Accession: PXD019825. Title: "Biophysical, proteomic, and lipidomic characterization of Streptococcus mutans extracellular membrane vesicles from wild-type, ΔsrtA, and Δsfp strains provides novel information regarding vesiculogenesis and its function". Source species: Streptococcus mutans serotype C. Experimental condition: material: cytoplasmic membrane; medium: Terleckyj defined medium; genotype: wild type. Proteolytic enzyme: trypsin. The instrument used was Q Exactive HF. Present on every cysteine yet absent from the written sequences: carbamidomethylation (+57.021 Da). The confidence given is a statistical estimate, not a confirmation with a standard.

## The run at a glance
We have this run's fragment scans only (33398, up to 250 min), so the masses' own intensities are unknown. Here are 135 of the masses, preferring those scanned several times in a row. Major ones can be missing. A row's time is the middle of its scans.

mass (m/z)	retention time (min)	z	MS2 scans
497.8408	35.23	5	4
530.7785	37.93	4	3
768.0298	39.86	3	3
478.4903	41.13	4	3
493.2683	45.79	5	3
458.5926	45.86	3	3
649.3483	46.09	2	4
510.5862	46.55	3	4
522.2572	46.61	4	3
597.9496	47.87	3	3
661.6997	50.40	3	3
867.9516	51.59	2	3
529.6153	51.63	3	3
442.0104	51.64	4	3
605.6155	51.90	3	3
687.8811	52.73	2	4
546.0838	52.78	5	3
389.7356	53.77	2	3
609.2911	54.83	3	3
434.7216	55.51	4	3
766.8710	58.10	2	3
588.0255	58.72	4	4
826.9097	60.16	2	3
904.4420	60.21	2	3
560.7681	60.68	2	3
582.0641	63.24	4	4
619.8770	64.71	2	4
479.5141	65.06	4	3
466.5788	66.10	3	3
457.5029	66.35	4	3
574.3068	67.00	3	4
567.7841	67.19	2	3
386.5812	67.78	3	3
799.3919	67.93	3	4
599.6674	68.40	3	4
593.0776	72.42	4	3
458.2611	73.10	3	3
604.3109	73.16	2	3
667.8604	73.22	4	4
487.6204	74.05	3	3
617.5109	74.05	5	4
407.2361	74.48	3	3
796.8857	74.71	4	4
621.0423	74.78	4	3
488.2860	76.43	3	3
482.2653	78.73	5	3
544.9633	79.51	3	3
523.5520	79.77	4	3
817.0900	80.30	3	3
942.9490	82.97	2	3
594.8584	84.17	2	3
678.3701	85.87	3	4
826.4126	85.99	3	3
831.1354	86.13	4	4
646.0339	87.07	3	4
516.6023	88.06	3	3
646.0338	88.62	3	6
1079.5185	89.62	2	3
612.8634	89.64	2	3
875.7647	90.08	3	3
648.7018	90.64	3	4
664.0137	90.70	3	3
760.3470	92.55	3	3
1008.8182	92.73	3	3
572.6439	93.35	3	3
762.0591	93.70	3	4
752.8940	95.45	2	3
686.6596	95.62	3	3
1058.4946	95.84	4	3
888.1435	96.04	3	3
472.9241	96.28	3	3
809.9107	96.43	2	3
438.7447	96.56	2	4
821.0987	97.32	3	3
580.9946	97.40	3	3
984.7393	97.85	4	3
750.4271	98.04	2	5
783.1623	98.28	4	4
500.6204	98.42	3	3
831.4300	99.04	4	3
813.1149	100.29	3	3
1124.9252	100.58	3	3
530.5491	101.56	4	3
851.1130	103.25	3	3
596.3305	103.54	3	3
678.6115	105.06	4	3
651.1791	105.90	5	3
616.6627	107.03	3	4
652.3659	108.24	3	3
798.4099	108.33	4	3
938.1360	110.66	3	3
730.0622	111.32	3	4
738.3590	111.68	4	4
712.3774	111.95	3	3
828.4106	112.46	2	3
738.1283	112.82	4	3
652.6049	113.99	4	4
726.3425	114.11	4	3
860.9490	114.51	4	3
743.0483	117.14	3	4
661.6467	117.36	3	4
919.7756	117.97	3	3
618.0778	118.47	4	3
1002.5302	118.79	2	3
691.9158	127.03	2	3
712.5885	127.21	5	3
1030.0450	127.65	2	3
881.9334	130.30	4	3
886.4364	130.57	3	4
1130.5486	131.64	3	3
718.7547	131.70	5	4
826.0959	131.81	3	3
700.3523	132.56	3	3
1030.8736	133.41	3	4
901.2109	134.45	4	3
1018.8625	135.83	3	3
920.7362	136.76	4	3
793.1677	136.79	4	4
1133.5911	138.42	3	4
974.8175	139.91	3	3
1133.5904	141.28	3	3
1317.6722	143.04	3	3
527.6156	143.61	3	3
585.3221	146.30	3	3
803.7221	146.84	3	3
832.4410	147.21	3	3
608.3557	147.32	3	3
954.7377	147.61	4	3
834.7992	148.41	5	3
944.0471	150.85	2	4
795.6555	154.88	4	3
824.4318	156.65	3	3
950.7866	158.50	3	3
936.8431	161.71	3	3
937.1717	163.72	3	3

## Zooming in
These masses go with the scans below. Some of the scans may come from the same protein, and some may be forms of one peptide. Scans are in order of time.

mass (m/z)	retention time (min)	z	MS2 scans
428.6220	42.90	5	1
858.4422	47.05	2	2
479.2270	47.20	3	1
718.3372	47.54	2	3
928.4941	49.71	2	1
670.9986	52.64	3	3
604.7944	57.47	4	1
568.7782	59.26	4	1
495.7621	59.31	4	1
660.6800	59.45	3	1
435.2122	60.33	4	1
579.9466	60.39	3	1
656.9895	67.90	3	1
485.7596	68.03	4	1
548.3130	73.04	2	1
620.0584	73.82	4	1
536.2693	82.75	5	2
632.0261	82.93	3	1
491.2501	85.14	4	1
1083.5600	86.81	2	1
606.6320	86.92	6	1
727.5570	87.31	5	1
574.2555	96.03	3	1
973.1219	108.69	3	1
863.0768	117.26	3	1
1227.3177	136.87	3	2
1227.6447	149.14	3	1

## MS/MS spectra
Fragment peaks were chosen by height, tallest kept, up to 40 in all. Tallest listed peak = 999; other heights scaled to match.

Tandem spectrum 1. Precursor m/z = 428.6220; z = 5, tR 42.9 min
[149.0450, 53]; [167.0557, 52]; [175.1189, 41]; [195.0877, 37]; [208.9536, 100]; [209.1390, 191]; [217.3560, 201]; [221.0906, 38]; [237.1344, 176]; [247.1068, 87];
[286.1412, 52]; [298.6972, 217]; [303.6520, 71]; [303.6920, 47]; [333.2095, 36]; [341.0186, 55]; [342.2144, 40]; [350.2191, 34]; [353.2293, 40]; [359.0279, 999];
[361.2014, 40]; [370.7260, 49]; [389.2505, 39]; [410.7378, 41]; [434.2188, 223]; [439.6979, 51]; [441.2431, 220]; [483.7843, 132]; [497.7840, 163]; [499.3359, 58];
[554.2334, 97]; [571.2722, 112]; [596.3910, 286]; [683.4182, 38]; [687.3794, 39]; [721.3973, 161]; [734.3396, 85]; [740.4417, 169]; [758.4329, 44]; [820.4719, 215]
Annotated peaks: y1 +R at 175.1189; y4 +GAM at 434.2188; y5 +H at 571.2722; y5++ at 286.1412; y6 +Y at 734.3396; y8++ +GS at 439.6979; y11++ +GGD at 554.2334; b7 at 721.3973; b7++ at 361.2014; b8 +V at 820.4719; b8++ at 410.7378
Matches: {"KHGIEGVVVIGGDGSYHGAMR": "90%"}
Source protein: ATP-dependent 6-phosphofructokinase (pfkA, Q8DTX6)
Likely co-fragmented peptide: HVILSHHGLLEYGSPVRPK, 5+, precursor 428.64. Ions: b2 at 237.1344; b3 at 350.2191; y4 at 499.3359; y6 at 683.4182; y7 at 740.4417

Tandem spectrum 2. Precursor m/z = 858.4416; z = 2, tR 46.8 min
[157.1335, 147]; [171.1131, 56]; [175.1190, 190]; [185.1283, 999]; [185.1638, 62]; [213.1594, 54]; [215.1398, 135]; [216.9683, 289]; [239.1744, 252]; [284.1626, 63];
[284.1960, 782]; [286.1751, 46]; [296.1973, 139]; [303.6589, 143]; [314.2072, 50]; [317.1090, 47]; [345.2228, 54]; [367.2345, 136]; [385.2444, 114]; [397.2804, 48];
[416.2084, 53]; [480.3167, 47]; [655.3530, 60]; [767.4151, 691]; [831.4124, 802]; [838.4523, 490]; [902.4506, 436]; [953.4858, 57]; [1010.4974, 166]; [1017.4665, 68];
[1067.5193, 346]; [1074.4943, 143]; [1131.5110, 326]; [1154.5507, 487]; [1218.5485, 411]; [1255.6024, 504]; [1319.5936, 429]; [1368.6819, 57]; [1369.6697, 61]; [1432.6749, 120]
Annotated peaks: y1 +R at 175.1190; y3 +AV at 345.2228; y8 at 831.4124; y9 +A at 902.4506; y10 +D at 1017.4665; y11 +G at 1074.4943; y12 +G at 1131.5110; y13 +S at 1218.5485; y14 +T at 1319.5936; y15 +L at 1432.6749; b2 +IA at 185.1283; b3 +V at 284.1960; b4 +L at 397.2804; y8-CH4SO at 767.4151; y9-CH4SO at 838.4523; y11-CH4SO at 1010.4974; y12-CH4SO at 1067.5193; y13-CH4SO at 1154.5507; y14-CH4SO at 1255.6024; y15-CH4SO at 1368.6819; b5-H2O at 480.3167; a2 at 157.1335; internal AV at 171.1131; internal VL-CO at 185.1638; internal VL at 213.1594; internal LT at 215.1398; internal VLT-H2O at 296.1973; internal VLT at 314.2072; internal SGGD at 317.1090; internal AVLT at 385.2444
Matches: {"IAVLTSGGDAPGM[Oxidation]NAAVR": "99%"}
Source protein: ATP-dependent 6-phosphofructokinase (pfkA, Q8DTX6)

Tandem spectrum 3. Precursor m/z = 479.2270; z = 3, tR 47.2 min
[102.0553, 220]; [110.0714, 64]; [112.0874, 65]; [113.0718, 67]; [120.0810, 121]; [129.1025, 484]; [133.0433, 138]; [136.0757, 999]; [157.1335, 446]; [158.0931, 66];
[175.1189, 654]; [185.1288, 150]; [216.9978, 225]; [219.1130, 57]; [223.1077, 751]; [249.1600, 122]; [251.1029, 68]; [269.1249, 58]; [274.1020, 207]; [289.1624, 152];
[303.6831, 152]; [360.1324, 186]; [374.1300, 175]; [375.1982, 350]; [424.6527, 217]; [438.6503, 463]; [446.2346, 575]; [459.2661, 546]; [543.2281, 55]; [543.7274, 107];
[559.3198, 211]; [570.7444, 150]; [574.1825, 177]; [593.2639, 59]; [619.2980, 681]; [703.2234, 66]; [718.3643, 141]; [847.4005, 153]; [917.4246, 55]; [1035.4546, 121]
Annotated peaks: y1 +R at 175.1189; y2 +N at 289.1624; y4 +GI at 459.2661; y5 +C at 619.2980; y6 +V at 718.3643; y7 +E at 847.4005; y9 +GM at 1035.4546; b2 +AI at 185.1288; y1-NH3 at 158.0931; a2 at 157.1335; internal SEG at 274.1020; immonium E at 102.0553; immonium R-NH3 at 112.0874; immonium C(cam) at 133.0433
Matches: {"AISEGMEVCGINR": "99%"}
Source protein: ATP-dependent 6-phosphofructokinase (pfkA, Q8DTX6)

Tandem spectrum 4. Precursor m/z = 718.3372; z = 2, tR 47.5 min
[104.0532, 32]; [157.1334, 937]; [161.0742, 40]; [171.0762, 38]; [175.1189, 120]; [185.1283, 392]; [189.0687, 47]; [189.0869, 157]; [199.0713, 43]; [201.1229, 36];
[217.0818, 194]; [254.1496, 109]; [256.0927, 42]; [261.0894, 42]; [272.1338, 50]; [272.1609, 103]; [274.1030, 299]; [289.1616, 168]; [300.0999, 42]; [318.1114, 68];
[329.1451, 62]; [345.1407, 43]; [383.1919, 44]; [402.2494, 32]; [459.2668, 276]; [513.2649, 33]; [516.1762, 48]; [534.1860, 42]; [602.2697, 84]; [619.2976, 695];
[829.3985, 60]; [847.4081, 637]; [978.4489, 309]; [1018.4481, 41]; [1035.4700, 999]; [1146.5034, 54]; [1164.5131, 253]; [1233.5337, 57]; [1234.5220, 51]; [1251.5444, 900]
The same neutral mass as scan 3, in a different charge state and at about the same time. The peaks in common include scan 3's b2, y1, y2, y4, y5, y7 and y9.
Annotated peaks: y1 +R at 175.1189; y2 +N at 289.1616; y3 +I at 402.2494; y4 +G at 459.2668; y5 +C at 619.2976; y7 +EV at 847.4081; y8 +M at 978.4489; y9 +G at 1035.4700; y10 +E at 1164.5131; y11 +S at 1251.5444; b2 +AI at 185.1283; b3 +S at 272.1609; y2-NH3 at 272.1338; y5-NH3 at 602.2697; y7-H2O at 829.3985; y9-NH3 at 1018.4481; y10-H2O at 1146.5034; y11-H2O at 1233.5337; y11-NH3 at 1234.5220; b3-H2O at 254.1496; b4-H2O at 383.1919; a2 at 157.1334; internal GM-CO at 161.0742; internal GM at 189.0687; internal SE-CO at 189.0869; internal SE-H2O at 199.0713; internal IS at 201.1229; internal SE at 217.0818; internal SEG-H2O at 256.0927; internal ME at 261.0894; internal SEG at 274.1030; internal EGM-H2O at 300.0999; internal EGM at 318.1114; immonium M at 104.0532
Matches: {"AISEGMEVCGINR": "99%"}
Source protein: ATP-dependent 6-phosphofructokinase (pfkA, Q8DTX6)

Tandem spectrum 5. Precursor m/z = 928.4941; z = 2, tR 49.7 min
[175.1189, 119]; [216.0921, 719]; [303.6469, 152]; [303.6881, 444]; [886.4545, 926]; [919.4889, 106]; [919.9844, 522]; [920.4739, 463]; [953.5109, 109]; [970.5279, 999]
Annotated peaks: y1 +R at 175.1189; y9 at 886.4545; b10 at 970.5279; b10-NH3 at 953.5109; prec-H2O++ at 919.4889; prec-NH3++ at 919.9844
Matches: {"RIAVLTSGGDAPGMNAAVR": "60%", "other": "40%"}
Source protein: ATP-dependent 6-phosphofructokinase (pfkA, Q8DTX6), if the peptide is right

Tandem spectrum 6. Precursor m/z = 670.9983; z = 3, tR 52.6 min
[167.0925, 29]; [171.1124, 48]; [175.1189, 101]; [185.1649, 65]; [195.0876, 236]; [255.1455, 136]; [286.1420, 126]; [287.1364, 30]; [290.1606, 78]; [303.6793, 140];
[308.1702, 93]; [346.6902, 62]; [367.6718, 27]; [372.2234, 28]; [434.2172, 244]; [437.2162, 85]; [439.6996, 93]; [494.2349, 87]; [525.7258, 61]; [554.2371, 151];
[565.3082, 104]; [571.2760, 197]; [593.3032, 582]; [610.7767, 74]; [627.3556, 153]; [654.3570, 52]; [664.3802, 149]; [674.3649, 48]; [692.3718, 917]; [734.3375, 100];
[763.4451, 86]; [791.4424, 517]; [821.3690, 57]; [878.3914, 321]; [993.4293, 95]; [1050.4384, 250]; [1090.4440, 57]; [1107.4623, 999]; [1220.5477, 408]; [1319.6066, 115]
Compared with scan 1, this peptide measures about 128.10 Da lighter. The peaks in common include scan 1's y1, y4, y5, y5++, y6, y8++ and y11++. Moved by the same mass, divided by the ion's charge: that scan's b7 to 593.3032 (b6 here), b8 to 692.3718 (b7 here), b8++ to 346.6902 (b7++ here).
Annotated peaks: y1 +R at 175.1189; y4 +GAM at 434.2172; y5 +H at 571.2760; y5++ at 286.1420; y6 +Y at 734.3375; y6++ at 367.6718; y7 +S at 821.3690; y8 +G at 878.3914; y8++ at 439.6996; y9 +D at 993.4293; y10 +G at 1050.4384; y10++ at 525.7258; y11 +G at 1107.4623; y11++ at 554.2371; y12 +I at 1220.5477; y12++ at 610.7767; y13 +V at 1319.6066; b2 +HG at 195.0876; b3 +I at 308.1702; b4 +E at 437.2162; b5 +G at 494.2349; b6 +V at 593.3032; b7 +V at 692.3718; b7++ at 346.6902; b8 +V at 791.4424; y11-NH3 at 1090.4440; b3-H2O at 290.1606; b7-H2O at 674.3649; a2 at 167.0925; a6 at 565.3082; a7 at 664.3802; a8 at 763.4451; internal GI at 171.1124
Matches: {"HGIEGVVVIGGDGSYHGAMR": "99%"}
Source protein: ATP-dependent 6-phosphofructokinase (pfkA, Q8DTX6)

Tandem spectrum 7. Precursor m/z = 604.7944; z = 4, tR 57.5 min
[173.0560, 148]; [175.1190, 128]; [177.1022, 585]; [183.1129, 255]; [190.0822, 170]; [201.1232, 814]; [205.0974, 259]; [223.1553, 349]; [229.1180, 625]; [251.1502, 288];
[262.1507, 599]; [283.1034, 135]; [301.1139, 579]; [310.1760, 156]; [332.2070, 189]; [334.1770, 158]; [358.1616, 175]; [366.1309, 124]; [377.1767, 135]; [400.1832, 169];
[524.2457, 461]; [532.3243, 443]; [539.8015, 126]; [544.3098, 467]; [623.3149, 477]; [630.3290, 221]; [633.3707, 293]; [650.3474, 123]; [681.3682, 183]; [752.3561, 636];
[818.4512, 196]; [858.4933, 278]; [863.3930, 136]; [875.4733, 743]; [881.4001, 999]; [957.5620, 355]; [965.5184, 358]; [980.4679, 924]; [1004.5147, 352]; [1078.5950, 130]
Annotated peaks: y1 +R at 175.1190; y2 +S at 262.1507; y7++ at 400.1832; b8-NH3 at 881.4001
Matches: {"THYNLTAPTVKFDETTGDYSR": "60%", "other": "40%"}
Source protein: Large ribosomal subunit protein bL32 (rpmF, Q8DRV7), if the peptide is right
Likely co-fragmented peptide: DGQVIGYLGQVHPQTAK, 3+, precursor 604.32. Ions: b2 at 173.0560; b3 at 301.1139; y5 at 544.3098; y6 at 681.3682; y9 at 965.5184; y10 at 1078.5950

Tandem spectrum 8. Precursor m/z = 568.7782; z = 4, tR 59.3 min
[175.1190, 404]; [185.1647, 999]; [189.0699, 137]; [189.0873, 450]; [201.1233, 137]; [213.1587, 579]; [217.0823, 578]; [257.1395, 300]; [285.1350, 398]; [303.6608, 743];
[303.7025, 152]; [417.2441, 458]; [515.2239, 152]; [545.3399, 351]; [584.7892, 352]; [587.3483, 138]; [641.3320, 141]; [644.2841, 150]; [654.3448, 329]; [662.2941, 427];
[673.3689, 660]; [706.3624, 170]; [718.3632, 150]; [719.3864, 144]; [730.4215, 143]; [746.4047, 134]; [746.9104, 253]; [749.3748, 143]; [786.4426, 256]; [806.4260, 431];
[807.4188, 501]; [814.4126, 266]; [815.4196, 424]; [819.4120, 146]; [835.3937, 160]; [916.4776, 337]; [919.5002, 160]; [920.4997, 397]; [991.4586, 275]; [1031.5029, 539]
Annotated peaks: y1 +R at 175.1190; y3 +IE at 417.2441; y4 +K at 545.3399; y6 +GQ at 730.4215; y8 +AD at 916.4776; y9 +D at 1031.5029; y10++ +H at 584.7892; y11++ +L at 641.3320; y13++ +TD at 749.3748; b2 +HF at 285.1350; b4 +ET at 515.2239; b5 +F at 662.2941; b8 +ITD at 991.4586; b5-H2O at 644.2841; a2 at 257.1395
Matches: {"HFETFITDLHDADGQKIER": "99%"}
Source protein: Collagenase (Q6DUC7)

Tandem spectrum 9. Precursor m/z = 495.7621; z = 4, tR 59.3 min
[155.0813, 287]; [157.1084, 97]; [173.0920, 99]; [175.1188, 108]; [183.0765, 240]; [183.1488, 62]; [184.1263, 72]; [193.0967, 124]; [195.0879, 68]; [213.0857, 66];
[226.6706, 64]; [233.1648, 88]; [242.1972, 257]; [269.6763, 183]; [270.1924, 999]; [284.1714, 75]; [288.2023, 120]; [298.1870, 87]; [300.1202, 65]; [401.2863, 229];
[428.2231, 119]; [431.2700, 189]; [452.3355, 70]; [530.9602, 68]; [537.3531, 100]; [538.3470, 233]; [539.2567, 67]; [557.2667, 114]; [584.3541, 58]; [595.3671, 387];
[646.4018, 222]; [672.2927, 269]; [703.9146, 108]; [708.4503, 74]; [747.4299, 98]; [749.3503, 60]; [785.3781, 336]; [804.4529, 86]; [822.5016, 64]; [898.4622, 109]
Annotated peaks: y1 +R at 175.1188; y2 +L at 288.2023; y3 +I at 401.2863; y4 +H at 538.3470; y4++ at 269.6763; y5 +G at 595.3671; y5++ at 298.1870; y6 +L at 708.4503; y7 +N at 822.5016; y11++ at 646.4018; y11+++ at 431.2700; y12++ +D at 703.9146; y13++ +S at 747.4299; y14++ +N at 804.4529; y1-H2O at 157.1084; b2-H2O at 183.0765; a2 at 173.0920; internal GH at 195.0879
Matches: {"EAGDNSDLRVTNLGHILR": "99%"}
Source protein: ATP-dependent 6-phosphofructokinase (pfkA, Q8DTX6)
Likely co-fragmented peptide: RLPIGYTKPDSPTFIIDESGHK, 5+, precursor 495.06. Ions: b2 at 270.1924; y2 at 284.1714; y4 at 428.2231; b5 at 537.3531; y5 at 557.2667; y6 at 672.2927; y7 at 785.3781; y8 at 898.4622

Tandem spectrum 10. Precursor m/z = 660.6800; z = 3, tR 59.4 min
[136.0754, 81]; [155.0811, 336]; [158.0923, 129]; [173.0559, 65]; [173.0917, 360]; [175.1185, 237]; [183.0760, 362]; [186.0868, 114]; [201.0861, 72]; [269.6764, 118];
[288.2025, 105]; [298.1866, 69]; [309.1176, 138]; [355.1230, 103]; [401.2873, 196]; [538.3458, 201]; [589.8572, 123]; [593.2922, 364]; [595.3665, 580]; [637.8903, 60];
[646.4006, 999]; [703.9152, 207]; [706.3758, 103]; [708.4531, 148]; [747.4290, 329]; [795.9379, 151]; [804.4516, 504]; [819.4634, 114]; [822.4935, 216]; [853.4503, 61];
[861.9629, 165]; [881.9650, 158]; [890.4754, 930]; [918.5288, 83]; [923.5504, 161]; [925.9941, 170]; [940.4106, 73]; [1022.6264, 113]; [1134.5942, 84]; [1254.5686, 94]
Same neutral mass as scan 9, at another charge and at about the same time. The peaks in common include that scan's y5, y5++, y6, y7, y11++, y12++, y13++ and y14++.
Annotated peaks: y1 +R at 175.1185; y2 +L at 288.2025; y3 +I at 401.2873; y4 +H at 538.3458; y4++ at 269.6764; y5 +G at 595.3665; y5++ at 298.1866; y6 +L at 708.4531; y7 +N at 822.4935; y10++ +RVT at 589.8572; y11++ +L at 646.4006; y12++ +D at 703.9152; y13++ +S at 747.4290; y14++ +N at 804.4516; y15++ +D at 861.9629; y16++ +G at 890.4754; y17++ +A at 925.9941; b2 +EA at 201.0861; y1-NH3 at 158.0923; y11-NH3++ at 637.8903; y14-NH3++ at 795.9379; y15-NH3++ at 853.4503; y16-NH3++ at 881.9650; b2-H2O at 183.0760; b4-H2O at 355.1230; b9-H2O at 940.4106; b12-H2O at 1254.5686; a2 at 173.0917; internal GD at 173.0559
Matches: {"EAGDNSDLRVTNLGHILR": "99%"}
Source protein: ATP-dependent 6-phosphofructokinase (pfkA, Q8DTX6)

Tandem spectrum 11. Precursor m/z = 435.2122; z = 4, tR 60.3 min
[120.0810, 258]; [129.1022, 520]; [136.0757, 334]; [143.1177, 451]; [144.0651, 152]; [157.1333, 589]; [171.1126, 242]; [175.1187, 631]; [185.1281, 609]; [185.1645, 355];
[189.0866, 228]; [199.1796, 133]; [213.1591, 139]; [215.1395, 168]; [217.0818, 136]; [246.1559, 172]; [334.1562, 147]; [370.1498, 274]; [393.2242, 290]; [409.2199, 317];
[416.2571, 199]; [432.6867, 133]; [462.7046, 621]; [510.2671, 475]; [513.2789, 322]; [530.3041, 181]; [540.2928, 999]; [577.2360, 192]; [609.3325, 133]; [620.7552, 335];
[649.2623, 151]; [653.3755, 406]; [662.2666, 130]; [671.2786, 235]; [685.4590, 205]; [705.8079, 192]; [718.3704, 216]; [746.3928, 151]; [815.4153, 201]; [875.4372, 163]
Annotated peaks: y1 +R at 175.1187; y4 +AAV at 416.2571; y5 +N at 530.3041; y7 +GM at 718.3704; y8 +P at 815.4153; y12++ at 577.2360; y13++ +S at 620.7552; y14++ +T at 671.2786; b2 +IA at 185.1281; y5-NH3 at 513.2789; a2 at 157.1333
Matches: {"IAVLTSGGDAPGMNAAVR plus a calcium ion in place of two protons (+37.947 Da), site not determined": "90%"}
Source protein: ATP-dependent 6-phosphofructokinase (pfkA, Q8DTX6)

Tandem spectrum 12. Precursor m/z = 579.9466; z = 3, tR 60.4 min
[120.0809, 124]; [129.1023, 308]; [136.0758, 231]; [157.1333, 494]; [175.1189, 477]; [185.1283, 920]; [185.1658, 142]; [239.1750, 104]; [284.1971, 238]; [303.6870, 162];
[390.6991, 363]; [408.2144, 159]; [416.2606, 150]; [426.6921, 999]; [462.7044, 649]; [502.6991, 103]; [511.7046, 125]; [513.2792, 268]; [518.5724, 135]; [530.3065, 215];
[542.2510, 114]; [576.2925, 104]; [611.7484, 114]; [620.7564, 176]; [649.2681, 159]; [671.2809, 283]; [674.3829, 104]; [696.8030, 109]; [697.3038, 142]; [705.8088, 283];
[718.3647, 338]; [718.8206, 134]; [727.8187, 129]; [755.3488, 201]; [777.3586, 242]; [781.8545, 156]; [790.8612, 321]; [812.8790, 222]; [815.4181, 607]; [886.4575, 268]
The same neutral mass as scan 11, at another charge and at about the same time. The peaks in common include that scan's b2, y1, y4, y5, y7, y8, y13++ and y14++.
Annotated peaks: y1 +R at 175.1189; y4 +AAV at 416.2606; y5 +N at 530.3065; y7 +GM at 718.3647; y8 +P at 815.4181; y8++ at 408.2144; y9 +A at 886.4575; y13++ at 620.7564; y14++ +T at 671.2809; y15++ +L at 727.8187; y16++ +V at 777.3586; y16+++ at 518.5724; y17++ +A at 812.8790; y17+++ at 542.2510; b2 +IA at 185.1283; b3 +V at 284.1971; y5-NH3 at 513.2792; y10-NH3++ at 511.7046; y13-H2O++ at 611.7484; y15-H2O++ at 718.8206; a2 at 157.1333
Matches: {"IAVLTSGGDAPGMNAAVR with a calcium ion in place of two protons (+37.947 Da); the site is not settled": "90%"}
Source protein: ATP-dependent 6-phosphofructokinase (pfkA, Q8DTX6)

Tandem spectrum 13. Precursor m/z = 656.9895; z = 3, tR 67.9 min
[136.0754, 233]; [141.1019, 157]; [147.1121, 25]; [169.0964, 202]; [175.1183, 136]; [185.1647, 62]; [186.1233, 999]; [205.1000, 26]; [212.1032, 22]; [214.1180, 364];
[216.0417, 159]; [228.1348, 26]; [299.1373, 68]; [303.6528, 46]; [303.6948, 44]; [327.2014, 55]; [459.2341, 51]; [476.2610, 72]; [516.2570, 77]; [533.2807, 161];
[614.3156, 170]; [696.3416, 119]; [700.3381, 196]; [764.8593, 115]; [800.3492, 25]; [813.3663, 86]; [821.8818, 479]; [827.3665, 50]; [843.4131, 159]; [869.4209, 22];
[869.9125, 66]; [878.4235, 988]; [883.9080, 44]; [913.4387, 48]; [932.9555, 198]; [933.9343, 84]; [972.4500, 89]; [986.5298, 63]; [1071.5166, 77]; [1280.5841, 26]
Annotated peaks: y1 +R at 175.1183; y4 +PGF at 476.2610; y5 +G at 533.2807; y6 +Y at 696.3416; y7 +F at 843.4131; y8 +E at 972.4500; y9 +V at 1071.5166; y10++ +R at 614.3156; y12++ +GD at 700.3381; y13++ +E at 764.8593; y14++ +N at 821.8818; y15++ +I at 878.4235; b2 +NV at 214.1180; b3 +I at 327.2014; y4-NH3 at 459.2341; y5-NH3 at 516.2570; y14-NH3++ at 813.3663; y15-H2O++ at 869.4209; y15-NH3++ at 869.9125; a2 at 186.1233; internal GPG at 212.1032; internal IN at 228.1348; immonium Y at 136.0754
Matches: {"NVINEGDRVEFYGPGFR": "99%"}
Source protein: Collagenase (Q6DUC7)

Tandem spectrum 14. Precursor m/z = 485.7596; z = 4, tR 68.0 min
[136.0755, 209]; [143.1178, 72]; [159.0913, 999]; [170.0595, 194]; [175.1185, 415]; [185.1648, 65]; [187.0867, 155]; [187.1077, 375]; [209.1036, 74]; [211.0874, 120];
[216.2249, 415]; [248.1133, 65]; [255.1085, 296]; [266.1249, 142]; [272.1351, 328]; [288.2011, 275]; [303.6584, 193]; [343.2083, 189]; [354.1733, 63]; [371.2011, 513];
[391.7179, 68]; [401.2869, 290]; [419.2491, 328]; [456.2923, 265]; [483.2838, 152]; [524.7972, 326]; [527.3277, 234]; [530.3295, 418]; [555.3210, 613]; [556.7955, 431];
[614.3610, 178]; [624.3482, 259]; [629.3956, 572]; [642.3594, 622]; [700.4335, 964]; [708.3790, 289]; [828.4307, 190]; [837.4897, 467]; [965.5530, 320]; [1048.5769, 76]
Annotated peaks: y1 +R at 175.1185; y2 +L at 288.2011; y3 +L at 401.2869; y4 +E at 530.3295; y5 +V at 629.3956; y6 +A at 700.4335; y7 +H at 837.4897; y7++ at 419.2491; y9 +GA at 965.5530; y9++ at 483.2838; y10++ +M[Oxidation] at 556.7955; b2 +DR at 272.1351; b3 +V at 371.2011; b5 +IA at 555.3210; b6 +S at 642.3594; b7 +W at 828.4307; y10-CH4SO++ at 524.7972; b2-NH3 at 255.1085; b3-NH3 at 354.1733; b6-H2O at 624.3482; a3 at 343.2083; a5 at 527.3277; a6 at 614.3610; internal AH at 209.1036; internal GAH at 266.1249; immonium W at 159.0913
Matches: {"DRVIASWM[Oxidation]GAHAVELLR": "99%"}
Source protein: ATP-dependent 6-phosphofructokinase (pfkA, Q8DTX6)

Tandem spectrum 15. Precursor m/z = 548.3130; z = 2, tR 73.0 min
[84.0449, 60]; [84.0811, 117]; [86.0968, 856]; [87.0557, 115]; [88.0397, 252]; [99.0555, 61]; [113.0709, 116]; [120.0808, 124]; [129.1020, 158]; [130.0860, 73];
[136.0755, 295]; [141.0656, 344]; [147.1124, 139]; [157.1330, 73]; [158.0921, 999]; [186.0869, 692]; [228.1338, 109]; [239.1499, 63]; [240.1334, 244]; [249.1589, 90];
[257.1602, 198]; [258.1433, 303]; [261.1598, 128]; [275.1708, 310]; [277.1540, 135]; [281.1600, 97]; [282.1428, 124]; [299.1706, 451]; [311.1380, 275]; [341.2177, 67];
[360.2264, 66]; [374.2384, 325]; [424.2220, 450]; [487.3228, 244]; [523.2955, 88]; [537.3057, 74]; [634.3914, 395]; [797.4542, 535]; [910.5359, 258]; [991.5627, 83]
Annotated peaks: y1 +K at 147.1124; y2 +Q at 275.1708; y3 +V at 374.2384; y4 +L at 487.3228; y5 +F at 634.3914; y6 +Y at 797.4542; y7 +L at 910.5359; b2 +NA at 186.0869; b3 +L at 299.1706; y1-H2O at 129.1020; y1-NH3 at 130.0860; y2-H2O at 257.1602; y2-NH3 at 258.1433; b3-H2O at 281.1600; b3-NH3 at 282.1428; a1 at 87.0557; a2 at 158.0921; internal VQ at 228.1338; internal LY-CO at 249.1589; internal FL at 261.1598; internal LY at 277.1540; internal YF at 311.1380; internal LVQ at 341.2177; internal FLV at 360.2264; internal LYF at 424.2220; internal LYFL at 537.3057; immonium Q-NH3 at 84.0449; immonium K-NH3 at 84.0811; immonium L/I at 86.0968; immonium F at 120.0808; immonium Y at 136.0755
Matches: {"NALYFLVQK": "99%"}
Source protein: Glycosyltransferase family 2 protein (IGS65_001475, A0AAX1K335)

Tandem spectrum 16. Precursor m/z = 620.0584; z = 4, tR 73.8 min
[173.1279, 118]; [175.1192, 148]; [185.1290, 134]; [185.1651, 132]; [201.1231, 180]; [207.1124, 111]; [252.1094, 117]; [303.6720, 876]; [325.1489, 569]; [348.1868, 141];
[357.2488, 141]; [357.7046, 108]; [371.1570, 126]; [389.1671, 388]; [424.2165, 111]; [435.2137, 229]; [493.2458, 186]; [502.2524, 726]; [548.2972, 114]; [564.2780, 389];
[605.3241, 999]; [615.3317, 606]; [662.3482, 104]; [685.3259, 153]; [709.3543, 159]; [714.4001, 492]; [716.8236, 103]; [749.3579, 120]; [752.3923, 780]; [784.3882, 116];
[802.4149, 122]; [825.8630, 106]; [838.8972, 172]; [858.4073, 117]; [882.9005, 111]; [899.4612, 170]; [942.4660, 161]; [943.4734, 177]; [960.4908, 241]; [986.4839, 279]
Annotated peaks: y4 at 493.2458; y5 +A at 564.2780; y15++ at 825.8630; b2 +NH at 252.1094; b3 +H at 389.1671; b4 +L at 502.2524; b5 +I at 615.3317; b6 +V at 714.4001; b6++ at 357.7046; y13-H2O++ at 716.8236; b3-H2O at 371.1570
Matches: {"NHHLIVLAEGVMHGEEFAAQM[Oxidation]K": "90%"}
Source protein: ATP-dependent 6-phosphofructokinase (pfkA, Q8DTX6)
Likely co-fragmented peptide: EGQKPYVASFFGLSGSGK, 3+, precursor 620.32. Ions: y4 at 348.1868; y7 at 605.3241; y8 at 752.3923; y9 at 899.4612; y10 at 986.4839

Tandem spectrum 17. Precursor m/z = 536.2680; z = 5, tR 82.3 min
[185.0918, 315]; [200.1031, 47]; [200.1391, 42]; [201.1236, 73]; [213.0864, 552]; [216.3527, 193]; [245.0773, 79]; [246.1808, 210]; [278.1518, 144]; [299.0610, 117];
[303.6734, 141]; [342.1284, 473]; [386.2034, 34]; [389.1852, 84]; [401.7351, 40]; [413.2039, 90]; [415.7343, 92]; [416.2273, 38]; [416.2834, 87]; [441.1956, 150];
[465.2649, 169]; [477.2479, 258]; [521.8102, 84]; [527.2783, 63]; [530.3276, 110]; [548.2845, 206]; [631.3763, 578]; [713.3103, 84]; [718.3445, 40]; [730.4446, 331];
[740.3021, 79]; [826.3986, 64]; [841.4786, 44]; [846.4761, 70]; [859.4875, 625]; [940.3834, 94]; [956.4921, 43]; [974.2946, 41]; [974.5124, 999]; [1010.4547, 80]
Annotated peaks: y2 +MK at 278.1518; y4 +AQ at 477.2479; y5 +A at 548.2845; y9 at 1010.4547; b7++ at 415.7343; b8++ +V at 465.2649; b9++ +L at 521.8102; y3-NH3 at 389.1852
Matches: {"SKNHHLIVLAEGVMHGEEFAAQMK via the M+1 peak": "40%", "other": "60%"}
Source protein: ATP-dependent 6-phosphofructokinase (pfkA, Q8DTX6), if the peptide is right

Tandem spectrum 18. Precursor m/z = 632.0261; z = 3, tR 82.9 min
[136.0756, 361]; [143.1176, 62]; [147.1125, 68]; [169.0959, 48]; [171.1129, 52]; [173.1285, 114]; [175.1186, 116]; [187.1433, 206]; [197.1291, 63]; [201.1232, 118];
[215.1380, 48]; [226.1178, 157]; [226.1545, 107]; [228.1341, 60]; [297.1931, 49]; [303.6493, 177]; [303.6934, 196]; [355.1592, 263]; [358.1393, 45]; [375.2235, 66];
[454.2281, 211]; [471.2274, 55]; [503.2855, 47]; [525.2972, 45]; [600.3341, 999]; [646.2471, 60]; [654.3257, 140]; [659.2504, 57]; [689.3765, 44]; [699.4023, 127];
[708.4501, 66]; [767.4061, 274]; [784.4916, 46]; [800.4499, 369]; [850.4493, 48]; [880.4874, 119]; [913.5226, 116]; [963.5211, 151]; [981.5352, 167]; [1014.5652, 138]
Annotated peaks: y1 +K at 147.1125; y3 +EV at 375.2235; y4 +Q at 503.2855; y5 +P at 600.3341; y6 +V at 699.4023; y7 +T at 800.4499; y8 +I at 913.5226; y9 +T at 1014.5652; b2 +AP at 169.0959; b3 +K at 297.1931; b6 +PME at 654.3257; b7 +L at 767.4061; b8 +L at 880.4874; b9 +T at 981.5352; b9-H2O at 963.5211; internal TV-CO at 173.1285; internal LT-CO at 187.1433; internal VP at 197.1291; internal TV at 201.1232; internal LT at 215.1380; internal PQ at 226.1178; internal PK at 226.1545; internal PQE at 355.1592; internal PME at 358.1393; internal VPQE at 454.2281; internal PMEL at 471.2274
Matches: {"APKPMELLTITVPQEVK": "99%"}
Source protein: Collagenase (Q6DUC7)

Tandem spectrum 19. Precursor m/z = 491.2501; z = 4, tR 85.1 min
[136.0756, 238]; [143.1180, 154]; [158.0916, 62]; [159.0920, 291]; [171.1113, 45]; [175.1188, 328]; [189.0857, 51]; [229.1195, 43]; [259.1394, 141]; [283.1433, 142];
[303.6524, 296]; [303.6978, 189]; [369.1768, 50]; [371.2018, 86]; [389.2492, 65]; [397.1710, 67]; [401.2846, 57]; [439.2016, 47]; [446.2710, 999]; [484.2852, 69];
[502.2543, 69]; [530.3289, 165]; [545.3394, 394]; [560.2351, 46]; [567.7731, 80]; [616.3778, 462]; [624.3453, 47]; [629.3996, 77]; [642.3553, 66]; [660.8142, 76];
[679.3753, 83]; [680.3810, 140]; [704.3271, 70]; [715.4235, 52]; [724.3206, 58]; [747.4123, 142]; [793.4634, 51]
Annotated peaks: no ion series assigned
Matches: unassigned

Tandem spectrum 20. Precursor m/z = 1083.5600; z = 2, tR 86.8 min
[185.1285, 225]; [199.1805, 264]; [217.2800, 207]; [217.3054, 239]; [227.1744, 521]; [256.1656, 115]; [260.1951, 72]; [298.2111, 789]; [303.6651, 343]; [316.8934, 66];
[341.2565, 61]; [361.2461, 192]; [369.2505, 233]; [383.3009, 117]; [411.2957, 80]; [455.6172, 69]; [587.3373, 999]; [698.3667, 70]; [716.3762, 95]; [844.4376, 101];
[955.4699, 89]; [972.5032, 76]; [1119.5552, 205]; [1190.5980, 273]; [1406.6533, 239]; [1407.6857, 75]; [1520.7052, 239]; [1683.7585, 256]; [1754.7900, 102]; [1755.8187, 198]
Annotated peaks: y2 +LK at 260.1951; y3 +T at 361.2461; y5 +PE at 587.3373; y6 +E at 716.3762; y7 +Q at 844.4376; y8 +Q at 972.5032; y9 +F at 1119.5552; y10 +A at 1190.5980; y12 +SE at 1406.6533; y13 +N at 1520.7052; y14 +Y at 1683.7585; y15 +A at 1754.7900; b2 +LI at 227.1744; b3 +A at 298.2111; b4 +L at 411.2957; y6-H2O at 698.3667; y8-NH3 at 955.4699; a2 at 199.1805; a4 at 383.3009; internal IA at 185.1285; internal ALA at 256.1656; internal IALA at 369.2505
Matches: {"LIALAYNSEAFQQEPETLK via the M+1 peak": "99%"}
Source protein: Glycosyltransferase family 2 protein (IGS65_001475, A0AAX1K335)

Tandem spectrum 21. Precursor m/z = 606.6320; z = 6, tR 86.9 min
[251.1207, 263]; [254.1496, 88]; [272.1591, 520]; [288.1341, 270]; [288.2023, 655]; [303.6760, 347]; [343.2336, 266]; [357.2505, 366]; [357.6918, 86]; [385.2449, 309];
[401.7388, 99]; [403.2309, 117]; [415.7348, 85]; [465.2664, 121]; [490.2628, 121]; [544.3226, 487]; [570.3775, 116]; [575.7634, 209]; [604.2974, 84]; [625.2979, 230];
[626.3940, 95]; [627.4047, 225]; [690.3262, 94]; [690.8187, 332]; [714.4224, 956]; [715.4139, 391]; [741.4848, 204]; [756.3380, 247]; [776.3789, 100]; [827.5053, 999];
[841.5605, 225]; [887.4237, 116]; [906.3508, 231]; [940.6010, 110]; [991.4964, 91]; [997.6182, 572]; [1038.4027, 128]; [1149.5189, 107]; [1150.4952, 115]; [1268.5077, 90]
Annotated peaks: y2 +LR at 288.2023; y3 +D at 403.2309; y4 +S at 490.2628; b5 at 604.2974; b7++ +LI at 415.7348; b8++ +V at 465.2664; b18++ at 991.4964
Matches: {"SKNHHLIVLAEGVMHGEEFAAQMKEAGDNSDLR via the M+1 peak": "55%", "other": "45%"}
Source protein: ATP-dependent 6-phosphofructokinase (pfkA, Q8DTX6), if the peptide is right

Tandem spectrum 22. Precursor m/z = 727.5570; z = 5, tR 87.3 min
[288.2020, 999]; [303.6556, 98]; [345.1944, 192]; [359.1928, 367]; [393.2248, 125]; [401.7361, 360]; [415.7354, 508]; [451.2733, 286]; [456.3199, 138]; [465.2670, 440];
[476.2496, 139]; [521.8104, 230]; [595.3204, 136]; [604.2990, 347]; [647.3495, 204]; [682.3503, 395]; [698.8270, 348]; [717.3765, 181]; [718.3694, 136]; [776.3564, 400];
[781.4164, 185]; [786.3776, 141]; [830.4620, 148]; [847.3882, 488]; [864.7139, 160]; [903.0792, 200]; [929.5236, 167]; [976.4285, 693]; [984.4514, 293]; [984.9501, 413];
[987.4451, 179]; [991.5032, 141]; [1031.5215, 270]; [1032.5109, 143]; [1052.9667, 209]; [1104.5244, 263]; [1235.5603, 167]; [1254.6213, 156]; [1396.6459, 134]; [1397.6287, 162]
Annotated peaks: y2 +LR at 288.2020; y7 at 776.3564; y8 +A at 847.3882; y9 +E at 976.4285; y10 +K at 1104.5244; y11 +M at 1235.5603; y18++ at 984.4514; y19++ +H at 1052.9667; y24+++ at 864.7139; b5 at 604.2990; b6 +L at 717.3765; b6++ at 359.1928; b7 +I at 830.4620; b7++ at 415.7354; b8 +V at 929.5236; b8++ at 465.2670; b9++ +L at 521.8104; b18++ at 991.5032; y18++ iso1 at 984.9501
Matches: {"SKNHHLIVLAEGVMHGEEFAAQMKEAGDNSDLR": "90%"}
Source protein: ATP-dependent 6-phosphofructokinase (pfkA, Q8DTX6)

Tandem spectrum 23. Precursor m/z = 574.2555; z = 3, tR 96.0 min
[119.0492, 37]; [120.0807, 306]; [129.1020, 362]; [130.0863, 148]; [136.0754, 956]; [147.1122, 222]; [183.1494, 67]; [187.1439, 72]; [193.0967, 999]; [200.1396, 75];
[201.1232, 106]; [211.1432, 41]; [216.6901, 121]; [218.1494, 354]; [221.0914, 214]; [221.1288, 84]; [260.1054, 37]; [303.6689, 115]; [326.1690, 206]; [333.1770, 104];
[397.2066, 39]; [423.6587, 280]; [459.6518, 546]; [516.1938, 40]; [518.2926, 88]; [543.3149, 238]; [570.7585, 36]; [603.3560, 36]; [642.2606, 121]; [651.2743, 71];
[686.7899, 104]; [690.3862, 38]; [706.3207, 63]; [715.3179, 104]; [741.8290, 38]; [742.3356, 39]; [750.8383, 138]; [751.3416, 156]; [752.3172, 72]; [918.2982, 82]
Annotated peaks: y1 +K at 147.1122; y2 +A at 218.1494; y3 +D at 333.1770; y5 +PL at 543.3149; y6 +F at 690.3862; y13++ at 715.3179; y14++ +A at 750.8383; b2 +GY at 221.0914; b9 at 918.2982; y1-H2O at 129.1020; y1-NH3 at 130.0863; y2-H2O at 200.1396; y2-NH3 at 201.1232; y13-H2O++ at 706.3207; y14-H2O++ at 741.8290; y14-NH3++ at 742.3356; a2 at 193.0967; internal PL-CO at 183.1494; internal PL at 211.1432; internal AGM at 260.1054; internal PLD at 326.1690; internal PLDA at 397.2066; immonium F at 120.0807; immonium Y at 136.0754; y14++ iso1 at 751.3416
Matches: {"GYAGMVEGDIFPLDAK, carrying a calcium ion in place of two protons (+37.947 Da) at an undetermined site": "90%"}
Source protein: ATP-dependent 6-phosphofructokinase (pfkA, Q8DTX6)

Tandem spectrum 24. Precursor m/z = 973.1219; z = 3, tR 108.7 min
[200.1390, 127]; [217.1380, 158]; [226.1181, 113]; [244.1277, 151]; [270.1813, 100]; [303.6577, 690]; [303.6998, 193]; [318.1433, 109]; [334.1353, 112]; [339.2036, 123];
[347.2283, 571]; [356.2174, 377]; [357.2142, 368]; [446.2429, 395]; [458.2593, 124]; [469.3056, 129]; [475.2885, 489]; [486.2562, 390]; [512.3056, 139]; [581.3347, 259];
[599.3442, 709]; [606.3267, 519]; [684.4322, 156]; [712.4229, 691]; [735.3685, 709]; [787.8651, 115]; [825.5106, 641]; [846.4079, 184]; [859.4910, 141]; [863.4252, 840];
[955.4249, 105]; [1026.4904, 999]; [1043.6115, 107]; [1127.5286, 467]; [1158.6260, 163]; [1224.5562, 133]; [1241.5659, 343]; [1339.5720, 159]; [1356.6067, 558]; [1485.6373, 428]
Annotated peaks: y3 +SIK at 347.2283; y4 +Q at 475.2885; y5 +M at 606.3267; y6 +E at 735.3685; y7 +Q at 863.4252; y8 +Y at 1026.4904; y9 +T at 1127.5286; y10 +N at 1241.5659; y11 +D at 1356.6067; y12 +E at 1485.6373; b2 +DK at 244.1277; b3 +L at 357.2142; b4 +E at 486.2562; b5 +I at 599.3442; b6 +I at 712.4229; b7 +L at 825.5106; b9 +FA at 1043.6115; b10 +D at 1158.6260; y4-NH3 at 458.2593; y7-NH3 at 846.4079; y10-NH3 at 1224.5562; y11-NH3 at 1339.5720; b2-H2O at 226.1181; b3-H2O at 339.2036; b5-H2O at 581.3347; a6 at 684.4322; internal LEI at 356.2174
Matches: {"DKLEIILFADNCEDNTYQEMQSIK": "99%"}
Source protein: Glycosyltransferase family 2 protein (IGS65_001475, A0AAX1K335)

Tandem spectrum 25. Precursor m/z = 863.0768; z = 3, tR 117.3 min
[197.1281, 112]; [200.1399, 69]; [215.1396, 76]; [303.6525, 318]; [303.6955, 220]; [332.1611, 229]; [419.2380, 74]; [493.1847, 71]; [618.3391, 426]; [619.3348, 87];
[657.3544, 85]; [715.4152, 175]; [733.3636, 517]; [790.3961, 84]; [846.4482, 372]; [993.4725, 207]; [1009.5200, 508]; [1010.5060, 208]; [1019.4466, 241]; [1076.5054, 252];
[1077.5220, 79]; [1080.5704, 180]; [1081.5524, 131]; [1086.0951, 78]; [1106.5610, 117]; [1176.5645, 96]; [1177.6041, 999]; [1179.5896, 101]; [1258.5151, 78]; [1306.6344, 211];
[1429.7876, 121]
Annotated peaks: y5 at 618.3391; y6 +D at 733.3636; y7 +I at 846.4482; y8 +Y at 1009.5200; y9 +A at 1080.5704; y10 +P at 1177.6041; y11 +E at 1306.6344; b4 at 493.1847; b7 +LLA at 790.3961; b10 +DGG at 1019.4466; internal PAY at 332.1611
Matches: {"FCGQLLADGGYVEPAYIDAMIQR": "90%"}
Source protein: Mannitol-specific phosphotransferase enzyme IIA component (mtlF, Q02420)

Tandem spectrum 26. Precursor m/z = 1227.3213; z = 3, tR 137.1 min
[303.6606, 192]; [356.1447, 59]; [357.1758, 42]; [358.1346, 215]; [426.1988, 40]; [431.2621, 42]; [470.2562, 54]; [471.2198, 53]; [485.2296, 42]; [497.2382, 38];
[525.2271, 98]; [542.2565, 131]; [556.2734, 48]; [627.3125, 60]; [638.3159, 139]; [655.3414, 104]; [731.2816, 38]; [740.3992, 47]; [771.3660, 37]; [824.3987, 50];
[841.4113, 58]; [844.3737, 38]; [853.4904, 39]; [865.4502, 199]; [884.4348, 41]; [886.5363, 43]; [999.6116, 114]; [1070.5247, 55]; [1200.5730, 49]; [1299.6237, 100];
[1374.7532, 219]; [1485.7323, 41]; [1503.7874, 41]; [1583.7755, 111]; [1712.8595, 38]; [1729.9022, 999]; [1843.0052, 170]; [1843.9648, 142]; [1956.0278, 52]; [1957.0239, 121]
Annotated peaks: y4 at 431.2621; y8 at 886.5363; y9 +I at 999.6116; y12 +PYD at 1374.7532; y13 +E at 1503.7874; y15 +PE at 1729.9022; y15++ at 865.4502; y16 +I at 1843.0052; b4 at 358.1346; b5 +I at 471.2198; b6 +A at 542.2565; b7 +L at 655.3414; b8 +W at 841.4113; y15-NH3 at 1712.8595; b6-NH3 at 525.2271; b7-NH3 at 638.3159; b8-NH3 at 824.3987; internal PEE at 356.1447; internal DQI at 357.1758
Matches: {"NAGDIALWSGIAAGADQIIIPEEPYDIKEVVANVK": "90%"}
Source protein: ATP-dependent 6-phosphofructokinase (pfkA, Q8DTX6)

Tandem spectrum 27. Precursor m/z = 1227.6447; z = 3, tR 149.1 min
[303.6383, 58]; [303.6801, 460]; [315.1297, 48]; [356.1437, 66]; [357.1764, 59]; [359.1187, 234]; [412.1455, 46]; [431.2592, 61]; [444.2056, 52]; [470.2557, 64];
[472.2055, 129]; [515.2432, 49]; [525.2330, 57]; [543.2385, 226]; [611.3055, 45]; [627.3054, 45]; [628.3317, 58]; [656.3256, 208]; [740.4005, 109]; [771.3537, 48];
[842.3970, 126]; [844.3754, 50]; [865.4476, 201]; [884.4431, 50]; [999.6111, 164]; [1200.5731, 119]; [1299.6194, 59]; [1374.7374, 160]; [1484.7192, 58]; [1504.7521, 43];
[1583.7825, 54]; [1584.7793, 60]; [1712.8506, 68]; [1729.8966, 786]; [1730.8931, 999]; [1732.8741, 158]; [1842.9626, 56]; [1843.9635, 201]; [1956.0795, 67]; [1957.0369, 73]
Compared with scan 26, this peptide measures about 0.97 Da heavier. The peaks in common include scan 26's y4, y9, y12, y15 and y15++. Shifted by that mass: scan 26's b6 to 543.2385, b7 to 656.3256, b8 to 842.3970.
Annotated peaks: y4 at 431.2592; y9 at 999.6111; y12 +PYD at 1374.7374; y15 +PEE at 1729.8966; y15++ at 865.4476; y16 +I at 1842.9626; y17 +I at 1956.0795; b4 at 359.1187; b5 +I at 472.2055; b6 +A at 543.2385; b7 +L at 656.3256; b8 +W at 842.3970; b16 at 1484.7192; y15-NH3 at 1712.8506; b6-H2O at 525.2330; a5 at 444.2056; a6 at 515.2432; a7 at 628.3317; internal ADQ at 315.1297; internal PEE at 356.1437; internal DQI at 357.1764; internal DQII at 470.2557; y15 iso1 at 1730.8931
Matches: {"N[Deamidated]AGDIALWSGIAAGADQIIIPEEPYDIKEVVANVK": "85%", "other": "15%"}
Source protein: ATP-dependent 6-phosphofructokinase (pfkA, Q8DTX6)

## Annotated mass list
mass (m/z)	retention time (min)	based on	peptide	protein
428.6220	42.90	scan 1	KHGIEGVVVIGGDGSYHGAMR	pfkA
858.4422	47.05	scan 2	IAVLTSGGDAPGM[Oxidation]NAAVR	pfkA
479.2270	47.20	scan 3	AISEGMEVCGINR	pfkA
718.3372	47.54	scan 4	AISEGMEVCGINR	pfkA
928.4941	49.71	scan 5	RIAVLTSGGDAPGMNAAVR (uncertain)	pfkA, if the peptide is right
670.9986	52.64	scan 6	HGIEGVVVIGGDGSYHGAMR	pfkA
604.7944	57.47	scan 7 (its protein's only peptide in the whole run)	THYNLTAPTVKFDETTGDYSR (uncertain)	rpmF, if the peptide is right (rests on one peptide)
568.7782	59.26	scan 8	HFETFITDLHDADGQKIER	Collagenase (Q6DUC7)
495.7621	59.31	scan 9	EAGDNSDLRVTNLGHILR	pfkA
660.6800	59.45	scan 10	EAGDNSDLRVTNLGHILR	pfkA
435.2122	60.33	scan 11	IAVLTSGGDAPGMNAAVR with a calcium ion in place of two protons (+37.947 Da) (unlocalised)	pfkA
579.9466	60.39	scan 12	IAVLTSGGDAPGMNAAVR with a calcium ion in place of two protons (+37.947 Da) (unlocalised)	pfkA
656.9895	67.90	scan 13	NVINEGDRVEFYGPGFR	Collagenase (Q6DUC7)
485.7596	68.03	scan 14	DRVIASWM[Oxidation]GAHAVELLR	pfkA
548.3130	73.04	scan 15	NALYFLVQK	Glycosyltransferase family 2 protein (A0AAX1K335)
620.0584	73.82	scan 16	NHHLIVLAEGVMHGEEFAAQM[Oxidation]K	pfkA
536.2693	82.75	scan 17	SKNHHLIVLAEGVMHGEEFAAQMK via the M+1 peak (only a guess)	pfkA, if the peptide is right
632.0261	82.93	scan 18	APKPMELLTITVPQEVK	Collagenase (Q6DUC7)
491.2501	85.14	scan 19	unknown	-
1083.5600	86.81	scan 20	LIALAYNSEAFQQEPETLK via the M+1 peak	Glycosyltransferase family 2 protein (A0AAX1K335)
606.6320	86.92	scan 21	SKNHHLIVLAEGVMHGEEFAAQMKEAGDNSDLR via the M+1 peak (uncertain)	pfkA, if the peptide is right
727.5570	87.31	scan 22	SKNHHLIVLAEGVMHGEEFAAQMKEAGDNSDLR	pfkA
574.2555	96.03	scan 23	GYAGMVEGDIFPLDAK with a calcium ion in place of two protons (+37.947 Da) (unlocalised)	pfkA
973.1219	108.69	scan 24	DKLEIILFADNCEDNTYQEMQSIK	Glycosyltransferase family 2 protein (A0AAX1K335)
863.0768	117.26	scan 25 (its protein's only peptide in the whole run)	FCGQLLADGGYVEPAYIDAMIQR	mtlF (rests on one peptide)
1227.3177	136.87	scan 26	NAGDIALWSGIAAGADQIIIPEEPYDIKEVVANVK	pfkA
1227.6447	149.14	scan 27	N[Deamidated]AGDIALWSGIAAGADQIIIPEEPYDIKEVVANVK	pfkA

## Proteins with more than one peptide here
- Scans 1, 2, 3, 4, 6, 9, 10, 11, 12, 14, 16, 22, 23, 26 and 27: 10 peptides of ATP-dependent 6-phosphofructokinase (pfkA, Q8DTX6). These scans cover residues 4-21, 27-55, 91-111, 172-206, 213-254 and 262-278 of its 337 residues. Scans 5, 17 and 21 may belong here too.
- Scans 8, 13 and 18: 3 peptides of Collagenase (Q6DUC7). These scans cover residues 349-401 of its 428 residues.
- Scans 15, 20 and 24: 3 peptides of Glycosyltransferase family 2 protein (IGS65_001475, A0AAX1K335). These scans cover residues 79-102, 151-159 and 251-269 of its 436 residues.